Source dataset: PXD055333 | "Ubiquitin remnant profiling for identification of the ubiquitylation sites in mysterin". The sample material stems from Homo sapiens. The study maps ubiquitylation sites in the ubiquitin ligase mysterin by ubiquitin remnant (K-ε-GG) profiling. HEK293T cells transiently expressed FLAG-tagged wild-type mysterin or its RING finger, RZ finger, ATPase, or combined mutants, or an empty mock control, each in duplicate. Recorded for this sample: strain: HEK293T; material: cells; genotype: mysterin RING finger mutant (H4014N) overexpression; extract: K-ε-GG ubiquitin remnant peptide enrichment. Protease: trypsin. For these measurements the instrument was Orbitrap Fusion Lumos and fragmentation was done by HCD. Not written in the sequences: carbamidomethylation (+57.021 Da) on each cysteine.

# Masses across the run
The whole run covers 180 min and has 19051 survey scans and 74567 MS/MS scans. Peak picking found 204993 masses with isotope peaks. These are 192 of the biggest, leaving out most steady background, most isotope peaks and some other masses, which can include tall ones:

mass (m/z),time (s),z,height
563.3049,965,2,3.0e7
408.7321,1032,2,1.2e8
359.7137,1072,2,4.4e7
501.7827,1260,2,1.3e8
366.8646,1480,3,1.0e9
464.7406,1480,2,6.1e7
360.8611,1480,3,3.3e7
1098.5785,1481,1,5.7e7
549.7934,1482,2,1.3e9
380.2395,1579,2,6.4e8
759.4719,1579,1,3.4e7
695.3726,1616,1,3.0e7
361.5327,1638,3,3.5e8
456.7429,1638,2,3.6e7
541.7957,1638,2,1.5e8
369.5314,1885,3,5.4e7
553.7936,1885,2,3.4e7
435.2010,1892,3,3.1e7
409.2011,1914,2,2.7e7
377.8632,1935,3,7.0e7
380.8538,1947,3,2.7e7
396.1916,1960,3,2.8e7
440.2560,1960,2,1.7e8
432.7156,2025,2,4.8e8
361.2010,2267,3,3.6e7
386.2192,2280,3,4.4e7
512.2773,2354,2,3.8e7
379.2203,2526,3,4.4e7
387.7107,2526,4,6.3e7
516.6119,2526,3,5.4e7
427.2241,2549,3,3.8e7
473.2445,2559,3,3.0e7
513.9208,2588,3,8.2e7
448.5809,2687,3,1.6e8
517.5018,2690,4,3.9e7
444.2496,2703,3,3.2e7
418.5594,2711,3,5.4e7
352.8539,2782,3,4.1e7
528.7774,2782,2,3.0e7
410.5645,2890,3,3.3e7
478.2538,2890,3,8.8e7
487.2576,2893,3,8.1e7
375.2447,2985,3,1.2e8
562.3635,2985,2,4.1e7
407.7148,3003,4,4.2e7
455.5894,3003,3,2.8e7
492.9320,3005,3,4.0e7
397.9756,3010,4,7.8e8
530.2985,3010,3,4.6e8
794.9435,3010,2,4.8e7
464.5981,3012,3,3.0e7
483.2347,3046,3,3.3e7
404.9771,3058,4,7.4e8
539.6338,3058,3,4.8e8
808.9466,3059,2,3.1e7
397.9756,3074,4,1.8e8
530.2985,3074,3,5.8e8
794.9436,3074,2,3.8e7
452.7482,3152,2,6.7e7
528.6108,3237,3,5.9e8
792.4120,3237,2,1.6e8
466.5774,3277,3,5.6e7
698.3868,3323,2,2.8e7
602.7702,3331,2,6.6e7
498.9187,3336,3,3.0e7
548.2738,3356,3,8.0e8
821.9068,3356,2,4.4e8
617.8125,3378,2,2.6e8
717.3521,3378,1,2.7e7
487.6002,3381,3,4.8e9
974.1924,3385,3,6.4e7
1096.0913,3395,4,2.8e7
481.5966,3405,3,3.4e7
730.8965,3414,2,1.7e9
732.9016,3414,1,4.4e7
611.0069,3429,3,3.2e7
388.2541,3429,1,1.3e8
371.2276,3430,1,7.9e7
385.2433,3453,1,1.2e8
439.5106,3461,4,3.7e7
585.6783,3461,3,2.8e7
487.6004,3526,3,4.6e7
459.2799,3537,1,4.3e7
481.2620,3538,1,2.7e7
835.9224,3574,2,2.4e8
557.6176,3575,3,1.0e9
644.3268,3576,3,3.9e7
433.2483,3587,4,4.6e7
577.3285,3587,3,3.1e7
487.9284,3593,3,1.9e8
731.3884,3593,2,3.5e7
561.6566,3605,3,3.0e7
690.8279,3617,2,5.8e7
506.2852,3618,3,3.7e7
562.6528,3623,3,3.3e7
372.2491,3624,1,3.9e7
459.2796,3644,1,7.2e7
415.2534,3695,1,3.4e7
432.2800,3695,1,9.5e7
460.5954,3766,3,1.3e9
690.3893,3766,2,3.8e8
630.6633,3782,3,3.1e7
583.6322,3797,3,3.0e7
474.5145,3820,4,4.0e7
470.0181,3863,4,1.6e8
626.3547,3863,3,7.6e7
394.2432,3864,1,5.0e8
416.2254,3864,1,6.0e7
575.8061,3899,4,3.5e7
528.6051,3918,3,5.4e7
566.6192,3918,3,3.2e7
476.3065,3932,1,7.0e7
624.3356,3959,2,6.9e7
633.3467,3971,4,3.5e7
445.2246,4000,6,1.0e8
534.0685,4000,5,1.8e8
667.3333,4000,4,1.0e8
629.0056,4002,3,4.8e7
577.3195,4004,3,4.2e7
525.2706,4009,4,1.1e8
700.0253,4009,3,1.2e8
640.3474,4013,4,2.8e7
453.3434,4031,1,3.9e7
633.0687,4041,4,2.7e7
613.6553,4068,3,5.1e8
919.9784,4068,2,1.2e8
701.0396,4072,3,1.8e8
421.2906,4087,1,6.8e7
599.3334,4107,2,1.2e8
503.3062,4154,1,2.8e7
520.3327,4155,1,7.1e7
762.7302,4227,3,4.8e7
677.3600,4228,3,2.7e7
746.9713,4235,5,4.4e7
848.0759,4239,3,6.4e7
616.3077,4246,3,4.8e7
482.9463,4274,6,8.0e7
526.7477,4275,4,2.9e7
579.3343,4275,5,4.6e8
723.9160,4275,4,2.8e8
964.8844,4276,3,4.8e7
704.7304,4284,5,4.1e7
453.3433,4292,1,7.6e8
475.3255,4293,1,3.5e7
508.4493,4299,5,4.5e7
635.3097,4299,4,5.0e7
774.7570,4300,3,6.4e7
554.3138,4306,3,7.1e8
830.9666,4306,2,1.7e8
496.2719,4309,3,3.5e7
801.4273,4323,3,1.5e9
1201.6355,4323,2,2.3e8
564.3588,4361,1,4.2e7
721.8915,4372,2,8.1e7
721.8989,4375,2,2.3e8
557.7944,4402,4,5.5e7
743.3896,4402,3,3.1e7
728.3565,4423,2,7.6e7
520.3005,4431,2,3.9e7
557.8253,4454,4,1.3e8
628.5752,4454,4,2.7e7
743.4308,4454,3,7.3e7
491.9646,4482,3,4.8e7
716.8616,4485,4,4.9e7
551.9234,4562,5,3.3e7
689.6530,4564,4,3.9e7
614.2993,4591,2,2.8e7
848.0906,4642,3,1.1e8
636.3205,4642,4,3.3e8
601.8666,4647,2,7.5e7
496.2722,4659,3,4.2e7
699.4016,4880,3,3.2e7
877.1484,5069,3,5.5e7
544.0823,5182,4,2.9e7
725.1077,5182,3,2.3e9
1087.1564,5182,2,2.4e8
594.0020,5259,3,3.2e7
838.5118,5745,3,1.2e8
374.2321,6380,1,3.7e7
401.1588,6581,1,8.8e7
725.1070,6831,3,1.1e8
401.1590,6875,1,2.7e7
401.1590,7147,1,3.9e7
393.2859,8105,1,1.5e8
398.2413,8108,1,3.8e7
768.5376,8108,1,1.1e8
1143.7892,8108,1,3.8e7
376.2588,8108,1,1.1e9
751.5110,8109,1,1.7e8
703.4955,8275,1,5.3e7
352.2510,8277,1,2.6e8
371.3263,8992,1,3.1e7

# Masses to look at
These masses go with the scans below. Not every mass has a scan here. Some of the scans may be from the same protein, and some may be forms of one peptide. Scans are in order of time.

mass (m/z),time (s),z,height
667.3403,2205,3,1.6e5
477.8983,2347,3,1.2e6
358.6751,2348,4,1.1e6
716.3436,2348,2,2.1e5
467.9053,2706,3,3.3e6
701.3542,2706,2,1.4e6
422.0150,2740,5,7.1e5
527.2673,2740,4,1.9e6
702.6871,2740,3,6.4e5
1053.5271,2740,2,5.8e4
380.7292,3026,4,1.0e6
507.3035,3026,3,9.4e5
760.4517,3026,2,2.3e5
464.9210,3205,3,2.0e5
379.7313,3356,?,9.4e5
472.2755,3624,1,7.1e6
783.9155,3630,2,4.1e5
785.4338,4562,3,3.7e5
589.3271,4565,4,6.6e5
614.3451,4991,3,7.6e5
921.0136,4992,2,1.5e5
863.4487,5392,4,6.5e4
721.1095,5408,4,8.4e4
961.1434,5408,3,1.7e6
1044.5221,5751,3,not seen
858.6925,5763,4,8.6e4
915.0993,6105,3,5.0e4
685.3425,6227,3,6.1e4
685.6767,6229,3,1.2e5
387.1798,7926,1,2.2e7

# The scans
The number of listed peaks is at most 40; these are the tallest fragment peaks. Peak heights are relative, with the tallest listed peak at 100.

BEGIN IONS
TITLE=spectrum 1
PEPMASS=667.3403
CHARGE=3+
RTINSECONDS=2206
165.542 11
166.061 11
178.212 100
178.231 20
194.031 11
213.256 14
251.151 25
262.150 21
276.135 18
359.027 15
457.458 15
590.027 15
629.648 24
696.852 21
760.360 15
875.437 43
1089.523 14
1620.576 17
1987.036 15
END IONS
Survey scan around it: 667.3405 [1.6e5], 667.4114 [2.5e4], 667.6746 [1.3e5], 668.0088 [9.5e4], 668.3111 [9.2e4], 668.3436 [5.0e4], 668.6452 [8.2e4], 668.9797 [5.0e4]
Call: IHNVGSPLK(gg)SQNHPDSR, low, 60%; or anything else, low, 40%
Source protein: DNA mismatch repair protein Msh6 (MSH6, P52701), if the peptide is right
Annotated peaks:
  875.437 y15++
  251.151 b2+
  629.648 y16+++
  262.150 y2+
  696.852 y11++
  760.360 y13-NH3++

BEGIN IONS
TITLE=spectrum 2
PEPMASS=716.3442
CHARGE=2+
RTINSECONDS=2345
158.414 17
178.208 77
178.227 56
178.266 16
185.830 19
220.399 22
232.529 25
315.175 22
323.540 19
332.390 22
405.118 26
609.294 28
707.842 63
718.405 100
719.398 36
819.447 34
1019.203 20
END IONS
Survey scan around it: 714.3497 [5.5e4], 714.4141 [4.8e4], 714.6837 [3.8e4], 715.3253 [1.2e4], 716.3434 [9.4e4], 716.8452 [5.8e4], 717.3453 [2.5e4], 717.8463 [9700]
Call: VDTCHTPFGK(gg)R, fairly high, 90%
Source protein: DNA mismatch repair protein Msh6 (MSH6, P52701)
Annotated peaks:
  718.405 y5+
  707.842 precursor-NH3++
  819.447 y6+
  609.294 y9++

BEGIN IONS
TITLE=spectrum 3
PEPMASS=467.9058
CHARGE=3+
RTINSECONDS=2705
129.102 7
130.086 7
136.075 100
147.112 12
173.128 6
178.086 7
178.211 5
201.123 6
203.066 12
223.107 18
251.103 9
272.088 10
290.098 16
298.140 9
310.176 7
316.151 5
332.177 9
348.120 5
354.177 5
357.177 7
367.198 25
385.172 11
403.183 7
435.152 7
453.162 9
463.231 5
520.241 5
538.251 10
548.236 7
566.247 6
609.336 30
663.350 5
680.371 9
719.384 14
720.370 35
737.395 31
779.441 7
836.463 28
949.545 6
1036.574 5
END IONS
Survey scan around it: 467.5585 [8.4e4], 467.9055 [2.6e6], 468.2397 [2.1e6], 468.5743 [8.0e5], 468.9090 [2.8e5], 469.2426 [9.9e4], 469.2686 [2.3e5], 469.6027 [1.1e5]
Call: YSDSLVQK(gg)GYK, high, 99%
Source protein: DNA mismatch repair protein Msh6 (MSH6, P52701)
Annotated peaks:
  136.075 immonium Y
  720.370 y5-NH3+
  737.395 y5+
  609.336 y4+
  836.463 y6+
  367.198 y3+
  223.107 a2+
  290.098 int. SDS
  203.066 int. SD
  147.112 y1+
  272.088 int. SDS-H2O
  538.251 b9-NH3++
  251.103 b2+
  298.140 int. DSL-H2O
  453.162 b4+
  129.102 y1-H2O+
  435.152 b4-H2O+
  403.183 int. SDSL
  310.176 y2+
  130.086 y1-NH3+
  548.236 b5-H2O+
  566.247 b5+
  173.128 int. SL-CO
  201.123 int. SL
  949.545 y7+
  463.231 int. K(gg)GY
  316.151 int. DSL
  1036.574 y8+
  348.120 b3-H2O+

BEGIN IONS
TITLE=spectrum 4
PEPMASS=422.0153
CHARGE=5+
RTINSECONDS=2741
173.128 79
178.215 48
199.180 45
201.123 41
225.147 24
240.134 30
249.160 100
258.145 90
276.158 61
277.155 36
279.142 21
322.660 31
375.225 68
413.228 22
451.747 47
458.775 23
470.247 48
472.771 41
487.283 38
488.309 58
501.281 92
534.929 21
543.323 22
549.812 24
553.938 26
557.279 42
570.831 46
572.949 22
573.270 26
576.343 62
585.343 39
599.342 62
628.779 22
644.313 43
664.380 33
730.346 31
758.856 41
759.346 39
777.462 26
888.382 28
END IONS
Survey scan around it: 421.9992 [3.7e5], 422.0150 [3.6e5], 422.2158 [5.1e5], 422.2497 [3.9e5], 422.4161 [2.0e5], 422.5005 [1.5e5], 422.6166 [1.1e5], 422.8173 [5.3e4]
Call: YLLSLK(gg)EKEEDSSGHTR, fairly high, 90%; or YLLSLKEK(gg)EEDSSGHTR, very low, 10%
Source protein: DNA mismatch repair protein Msh6 (MSH6, P52701)
Annotated peaks (top candidate):
  249.160 a2+
  470.247 y4+
  644.313 y6+
  557.279 y5+
  758.856 y12++
  759.346 y7+
  277.155 b2+
  322.660 y6++
  888.382 y8+
  573.270 y10++
  628.779 y11-H2O++
  572.949 y14+++
  413.228 y3+
  279.142 y5++

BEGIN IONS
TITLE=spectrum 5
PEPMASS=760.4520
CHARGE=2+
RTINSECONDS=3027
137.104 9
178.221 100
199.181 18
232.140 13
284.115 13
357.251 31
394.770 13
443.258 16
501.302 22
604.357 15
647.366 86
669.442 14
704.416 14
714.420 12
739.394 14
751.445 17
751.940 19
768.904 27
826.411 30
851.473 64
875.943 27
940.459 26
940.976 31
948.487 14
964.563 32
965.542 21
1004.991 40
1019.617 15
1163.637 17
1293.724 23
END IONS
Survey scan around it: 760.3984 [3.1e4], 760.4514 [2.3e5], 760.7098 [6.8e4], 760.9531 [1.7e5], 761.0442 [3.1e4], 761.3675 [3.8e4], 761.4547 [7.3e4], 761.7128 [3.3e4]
Call: LLSK(gg)IHNVGSPLK, high, 99%
Source protein: DNA mismatch repair protein Msh6 (MSH6, P52701)
Annotated peaks:
  647.366 y11++
  851.473 y8+
  964.563 y9+
  357.251 y3+
  1293.724 y11+
  501.302 y5+
  751.940 precursor-NH3++
  199.181 a2+
  1163.637 b10+
  751.445 precursor-H2O++
  1019.617 b8+
  669.442 b5+
  714.420 y7+

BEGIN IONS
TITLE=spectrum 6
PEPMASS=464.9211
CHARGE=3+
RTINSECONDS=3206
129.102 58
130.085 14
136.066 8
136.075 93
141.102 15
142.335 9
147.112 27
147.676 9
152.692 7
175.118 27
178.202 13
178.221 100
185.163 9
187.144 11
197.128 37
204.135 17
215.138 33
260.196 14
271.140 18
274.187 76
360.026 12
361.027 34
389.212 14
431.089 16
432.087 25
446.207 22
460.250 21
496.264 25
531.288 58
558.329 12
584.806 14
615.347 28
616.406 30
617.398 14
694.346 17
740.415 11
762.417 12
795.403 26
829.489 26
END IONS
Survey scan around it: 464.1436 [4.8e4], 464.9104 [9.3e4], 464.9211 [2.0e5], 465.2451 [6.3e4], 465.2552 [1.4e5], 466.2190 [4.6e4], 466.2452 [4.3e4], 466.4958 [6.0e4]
Call: EILK(gg)TYAADVR, high, 99%
Source protein: E3 ubiquitin-protein ligase TRIM68 (TRIM68, Q6AZZ1)
Annotated peaks:
  136.075 immonium Y
  274.187 y2+
  531.288 y5+
  215.138 a2+
  175.118 y1+
  795.403 y7+
  460.250 y4+
  694.346 y6+
  389.212 y3+

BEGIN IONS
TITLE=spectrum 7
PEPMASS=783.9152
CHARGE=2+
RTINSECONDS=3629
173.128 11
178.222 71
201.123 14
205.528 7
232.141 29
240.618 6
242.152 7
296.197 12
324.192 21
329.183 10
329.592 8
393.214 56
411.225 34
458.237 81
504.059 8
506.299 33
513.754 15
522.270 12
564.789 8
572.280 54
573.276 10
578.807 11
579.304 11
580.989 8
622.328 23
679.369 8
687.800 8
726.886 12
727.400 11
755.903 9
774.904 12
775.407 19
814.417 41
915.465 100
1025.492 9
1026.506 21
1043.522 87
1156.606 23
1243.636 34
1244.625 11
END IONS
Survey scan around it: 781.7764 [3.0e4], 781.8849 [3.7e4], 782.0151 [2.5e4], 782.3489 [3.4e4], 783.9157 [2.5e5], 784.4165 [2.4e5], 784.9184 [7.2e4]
Call: (pyro)-QVISLQTK(gg)NPEGR, high, 99%
Source protein: DNA mismatch repair protein Msh6 (MSH6, P52701)
Annotated peaks:
  915.465 y7+
  1043.522 y8+
  458.237 y4+
  393.214 b4-H2O+
  572.280 y5+
  814.417 y6+
  1243.636 y10+
  411.225 b4+
  506.299 b5-H2O+
  232.141 y2+
  1156.606 y9+
  622.328 y10++
  324.192 b3+
  1026.506 y8-NH3+
  775.407 precursor-NH3++
  513.754 y8-NH3++
  201.123 int. IS
  522.270 y8++
  774.904 precursor-H2O++
  296.197 a3+
  579.304 y9++ 13C
  578.807 y9++
  173.128 int. IS-CO
  329.183 int. SLQ
  242.152 int. LQ

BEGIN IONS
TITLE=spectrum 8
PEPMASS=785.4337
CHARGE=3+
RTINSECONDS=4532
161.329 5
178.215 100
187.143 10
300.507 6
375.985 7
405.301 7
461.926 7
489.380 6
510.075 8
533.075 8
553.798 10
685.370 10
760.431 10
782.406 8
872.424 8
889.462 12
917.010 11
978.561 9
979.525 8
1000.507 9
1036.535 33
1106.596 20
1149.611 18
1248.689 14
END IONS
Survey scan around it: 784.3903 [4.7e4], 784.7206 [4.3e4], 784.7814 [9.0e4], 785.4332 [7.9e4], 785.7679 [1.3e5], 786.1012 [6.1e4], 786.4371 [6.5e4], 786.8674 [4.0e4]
Call: TLVAHYPPVQVLFEK(gg)GNLSK, fairly high, 90%
Source protein: DNA mismatch repair protein Msh6 (MSH6, P52701)
Annotated peaks:
  1036.535 y8+
  1106.596 b10+
  1149.611 y9+
  1248.689 y10+
  889.462 y7+
  917.010 y15++
  553.798 b10++
  760.431 y6+
  187.143 a2+
  685.370 b6+
  782.406 b7+

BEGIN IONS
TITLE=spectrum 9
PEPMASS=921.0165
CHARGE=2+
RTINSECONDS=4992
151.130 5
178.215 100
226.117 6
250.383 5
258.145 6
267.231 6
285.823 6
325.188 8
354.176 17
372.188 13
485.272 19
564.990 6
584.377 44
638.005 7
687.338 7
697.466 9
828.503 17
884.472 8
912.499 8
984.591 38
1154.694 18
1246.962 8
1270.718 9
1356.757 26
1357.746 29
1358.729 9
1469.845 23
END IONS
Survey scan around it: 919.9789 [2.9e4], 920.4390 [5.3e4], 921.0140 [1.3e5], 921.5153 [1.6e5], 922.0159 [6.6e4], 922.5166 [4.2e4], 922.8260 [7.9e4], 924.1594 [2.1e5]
Call: EK(gg)LSDGIGVMLPQVLK, fairly high, 90%
Source protein: DNA mismatch repair protein Msh6 (MSH6, P52701)
Annotated peaks:
  584.377 y5+
  984.591 y9+
  1356.757 y13+
  1469.845 y14+
  485.272 b3+
  1154.694 y11+
  828.503 y7+
  354.176 b2-H2O+
  372.188 b2+
  697.466 y6+
  912.499 precursor-NH3++
  325.188 int. PQV
  687.338 b5+
  226.117 int. PQ

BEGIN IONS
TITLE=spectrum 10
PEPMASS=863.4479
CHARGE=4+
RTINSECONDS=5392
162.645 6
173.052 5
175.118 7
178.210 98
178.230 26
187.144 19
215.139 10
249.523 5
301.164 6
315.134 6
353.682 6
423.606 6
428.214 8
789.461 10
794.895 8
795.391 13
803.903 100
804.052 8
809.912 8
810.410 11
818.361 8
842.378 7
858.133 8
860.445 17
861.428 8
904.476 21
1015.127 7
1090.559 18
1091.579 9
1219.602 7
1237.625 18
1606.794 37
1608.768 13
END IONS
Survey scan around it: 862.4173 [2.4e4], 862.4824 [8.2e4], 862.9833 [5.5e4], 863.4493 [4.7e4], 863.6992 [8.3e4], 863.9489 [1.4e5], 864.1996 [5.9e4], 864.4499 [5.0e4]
Call: TILK(gg)SSLSCSLQEGLIPGSQFWDASK(gg)TLR, very low, 30%; or anything else, medium, 70%
Source protein: DNA mismatch repair protein Msh6 (MSH6, P52701), if the peptide is right
Annotated peaks:
  803.903 y13++
  1606.794 y13+
  904.476 y7+
  187.144 a2+
  1237.625 y9+
  1090.559 y8+
  860.445 y14++
  795.391 y13-NH3++
  810.410 b14++ 13C
  789.461 y6+
  215.139 b2+
  794.895 y13-H2O++
  809.912 b14++
  428.214 int. LQEG
  1219.602 y9-H2O+
  175.118 y1+

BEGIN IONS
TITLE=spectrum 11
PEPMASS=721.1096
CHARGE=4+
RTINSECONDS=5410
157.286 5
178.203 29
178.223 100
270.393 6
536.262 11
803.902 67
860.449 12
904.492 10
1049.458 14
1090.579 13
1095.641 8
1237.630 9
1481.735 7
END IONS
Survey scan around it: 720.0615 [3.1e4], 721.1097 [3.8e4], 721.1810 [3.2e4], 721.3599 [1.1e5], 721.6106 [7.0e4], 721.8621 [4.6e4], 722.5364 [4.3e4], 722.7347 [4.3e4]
Call: SSLSCSLQEGLIPGSQFWDASK(gg)TLR, fairly high, 90%
Source protein: DNA mismatch repair protein Msh6 (MSH6, P52701)
Annotated peaks:
  803.902 y13++
  1049.458 b10+
  1090.579 y8+
  860.449 y14++
  536.262 y13+++
  904.492 y7+
  1237.630 y9+

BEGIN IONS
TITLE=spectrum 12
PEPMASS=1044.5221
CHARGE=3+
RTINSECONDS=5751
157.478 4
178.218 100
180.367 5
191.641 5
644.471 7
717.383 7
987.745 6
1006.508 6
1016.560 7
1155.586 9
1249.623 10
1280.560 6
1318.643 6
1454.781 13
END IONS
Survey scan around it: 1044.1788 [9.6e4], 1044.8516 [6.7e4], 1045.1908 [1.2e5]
Call: VGEYWWNAILEGEEPIDIDK(gg)INKER as its M+1 isotope, very low, 30%; or VGEYWWNAILEGEEPIDIDKINK(gg)ER as its M+1 isotope, very low, 30%; or anything else, low, 40%
Source protein: NudC domain-containing protein 3 (NUDCD3, Q8IVD9), if the peptide is right
Annotated peaks (top candidate):
  1454.781 y11+
  1155.586 y19++
  1016.560 y7+
  1006.508 y16++

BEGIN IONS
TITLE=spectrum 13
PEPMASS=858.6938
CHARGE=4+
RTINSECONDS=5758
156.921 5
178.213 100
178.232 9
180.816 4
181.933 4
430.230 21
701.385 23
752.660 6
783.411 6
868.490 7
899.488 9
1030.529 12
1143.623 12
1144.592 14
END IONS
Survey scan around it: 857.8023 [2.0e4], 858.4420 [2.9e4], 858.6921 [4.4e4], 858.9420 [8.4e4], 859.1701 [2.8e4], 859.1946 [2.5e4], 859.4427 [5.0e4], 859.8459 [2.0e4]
Call: EKLSDGIGVMLPQVLK(gg)GMTSESDSIGLTPGEK as its M+1 isotope, low, 60%; or anything else, low, 40%
Source protein: DNA mismatch repair protein Msh6 (MSH6, P52701), if the peptide is right
Annotated peaks:
  701.385 y7+
  430.230 y4+
  1144.592 y21++
  1143.623 b11+
  1030.529 b10+
  899.488 b9+

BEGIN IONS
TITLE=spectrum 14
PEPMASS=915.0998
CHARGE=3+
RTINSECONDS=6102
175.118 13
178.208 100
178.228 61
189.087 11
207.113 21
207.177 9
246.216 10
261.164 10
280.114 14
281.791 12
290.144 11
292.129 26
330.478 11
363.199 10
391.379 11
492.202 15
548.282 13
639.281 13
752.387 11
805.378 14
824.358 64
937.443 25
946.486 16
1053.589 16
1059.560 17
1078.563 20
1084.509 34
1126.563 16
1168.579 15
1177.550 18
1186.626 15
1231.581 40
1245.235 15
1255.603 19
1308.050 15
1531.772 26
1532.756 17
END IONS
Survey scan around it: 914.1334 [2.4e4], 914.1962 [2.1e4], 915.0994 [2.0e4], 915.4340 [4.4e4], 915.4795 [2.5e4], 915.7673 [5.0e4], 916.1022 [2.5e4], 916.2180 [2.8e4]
Call: AYGVCFVDTSLGK(gg)FFIGQFSDDR, fairly high, 90%
Source protein: DNA mismatch repair protein Msh6 (MSH6, P52701)
Annotated peaks:
  824.358 y7+
  1231.581 y10+
  1084.509 y9+
  292.129 b3+
  937.443 y8+
  207.113 a2+
  1126.563 b19++
  492.202 y4+
  639.281 y5+
  175.118 y1+
  290.144 y2+

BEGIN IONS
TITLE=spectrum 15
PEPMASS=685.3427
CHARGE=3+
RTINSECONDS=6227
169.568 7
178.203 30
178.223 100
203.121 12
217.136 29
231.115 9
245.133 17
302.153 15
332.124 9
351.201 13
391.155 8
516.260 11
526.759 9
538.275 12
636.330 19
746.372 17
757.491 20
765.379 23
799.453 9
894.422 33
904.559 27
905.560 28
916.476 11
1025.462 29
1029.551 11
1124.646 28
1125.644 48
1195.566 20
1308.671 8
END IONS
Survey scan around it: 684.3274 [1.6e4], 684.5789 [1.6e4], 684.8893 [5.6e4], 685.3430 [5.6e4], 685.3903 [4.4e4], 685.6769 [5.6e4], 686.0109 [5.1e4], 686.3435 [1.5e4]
Call: VMCK(gg)IIGIMEEVADGFK, high, 99%
Source protein: DNA mismatch repair protein Msh6 (MSH6, P52701)
Annotated peaks:
  894.422 y8+
  1025.462 y9+
  765.379 y7+
  1195.566 y11+
  636.330 y6+
  746.372 b5+
  351.201 y3+
  203.121 a2+
  1029.551 b8+
  516.260 int. CK(gg)I
  916.476 b7+
  231.115 b2+
  1308.671 y12+
Likely also present: MLGYFSLVGLLR [z=2] - b2+ 245.133, b3+ 302.153, y7+ 757.491, y8+ 904.559, y10+ 1124.646

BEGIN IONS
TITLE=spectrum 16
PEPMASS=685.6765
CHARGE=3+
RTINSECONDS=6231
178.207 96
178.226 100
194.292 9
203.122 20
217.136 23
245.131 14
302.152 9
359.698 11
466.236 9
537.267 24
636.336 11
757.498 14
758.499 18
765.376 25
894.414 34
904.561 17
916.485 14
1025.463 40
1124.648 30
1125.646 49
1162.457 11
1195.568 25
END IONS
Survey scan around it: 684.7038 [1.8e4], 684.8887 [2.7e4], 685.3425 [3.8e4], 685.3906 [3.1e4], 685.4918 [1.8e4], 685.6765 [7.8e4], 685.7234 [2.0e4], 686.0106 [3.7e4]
Call: VMCK(gg)IIGIMEEVADGFK as its M+1 isotope, high, 99%
Source protein: DNA mismatch repair protein Msh6 (MSH6, P52701)
Annotated peaks:
  1025.463 y9+
  894.414 y8+
  1195.568 y11+
  765.376 y7+
  537.267 y5+
  203.122 a2+
  916.485 b7+
  636.336 y6+
  302.152 int. GIM
  466.236 y4+

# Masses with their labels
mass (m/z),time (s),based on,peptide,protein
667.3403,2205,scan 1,IHNVGSPLK(gg)SQNHPDSR (uncertain),"MSH6, if the peptide is right"
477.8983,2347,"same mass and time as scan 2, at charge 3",VDTCHTPFGK(gg)R,MSH6
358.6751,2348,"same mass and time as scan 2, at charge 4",VDTCHTPFGK(gg)R,MSH6
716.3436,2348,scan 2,VDTCHTPFGK(gg)R,MSH6
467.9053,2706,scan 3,YSDSLVQK(gg)GYK,MSH6
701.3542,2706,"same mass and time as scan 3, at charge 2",YSDSLVQK(gg)GYK,MSH6
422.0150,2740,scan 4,YLLSLK(gg)EKEEDSSGHTR (site uncertain),MSH6
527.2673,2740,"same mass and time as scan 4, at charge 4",YLLSLK(gg)EKEEDSSGHTR (site uncertain),MSH6
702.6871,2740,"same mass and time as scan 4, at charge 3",YLLSLK(gg)EKEEDSSGHTR (site uncertain),MSH6
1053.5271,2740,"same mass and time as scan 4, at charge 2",YLLSLK(gg)EKEEDSSGHTR (site uncertain),MSH6
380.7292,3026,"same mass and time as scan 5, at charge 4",LLSK(gg)IHNVGSPLK,MSH6
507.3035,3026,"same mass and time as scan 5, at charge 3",LLSK(gg)IHNVGSPLK,MSH6
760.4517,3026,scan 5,LLSK(gg)IHNVGSPLK,MSH6
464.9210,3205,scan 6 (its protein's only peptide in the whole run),EILK(gg)TYAADVR,TRIM68 (rests on one peptide)
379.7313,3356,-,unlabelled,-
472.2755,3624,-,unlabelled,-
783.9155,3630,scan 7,(pyro)-QVISLQTK(gg)NPEGR,MSH6
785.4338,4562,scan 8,TLVAHYPPVQVLFEK(gg)GNLSK,MSH6
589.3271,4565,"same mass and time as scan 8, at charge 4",TLVAHYPPVQVLFEK(gg)GNLSK,MSH6
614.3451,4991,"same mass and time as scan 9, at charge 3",EK(gg)LSDGIGVMLPQVLK,MSH6
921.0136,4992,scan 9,EK(gg)LSDGIGVMLPQVLK,MSH6
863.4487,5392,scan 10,TILK(gg)SSLSCSLQEGLIPGSQFWDASK(gg)TLR (only a guess),"MSH6, if the peptide is right"
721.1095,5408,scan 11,SSLSCSLQEGLIPGSQFWDASK(gg)TLR,MSH6
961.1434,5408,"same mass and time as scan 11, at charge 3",SSLSCSLQEGLIPGSQFWDASK(gg)TLR,MSH6
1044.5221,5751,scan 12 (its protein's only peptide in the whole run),VGEYWWNAILEGEEPIDIDK(gg)INKER as its M+1 isotope (only a guess),"NUDCD3, if the peptide is right (rests on one peptide)"
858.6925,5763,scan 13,EKLSDGIGVMLPQVLK(gg)GMTSESDSIGLTPGEK as its M+1 isotope (uncertain),"MSH6, if the peptide is right"
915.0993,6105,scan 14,AYGVCFVDTSLGK(gg)FFIGQFSDDR,MSH6
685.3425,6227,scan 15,VMCK(gg)IIGIMEEVADGFK,MSH6
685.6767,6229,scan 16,VMCK(gg)IIGIMEEVADGFK as its M+1 isotope,MSH6
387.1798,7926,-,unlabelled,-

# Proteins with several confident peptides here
- Scans 2, 3, 4, 5, 7, 8, 9, 11, 14, 15 and 16: 10 peptides of DNA mismatch repair protein Msh6 (MSH6, P52701). These scans cover residues 469-479, 538-577, 584-603, 611-635, 645-660, 762-772, 821-833, 867-883 and 889-901 of its 1360 residues. Scans 1, 10 and 13 may belong here too.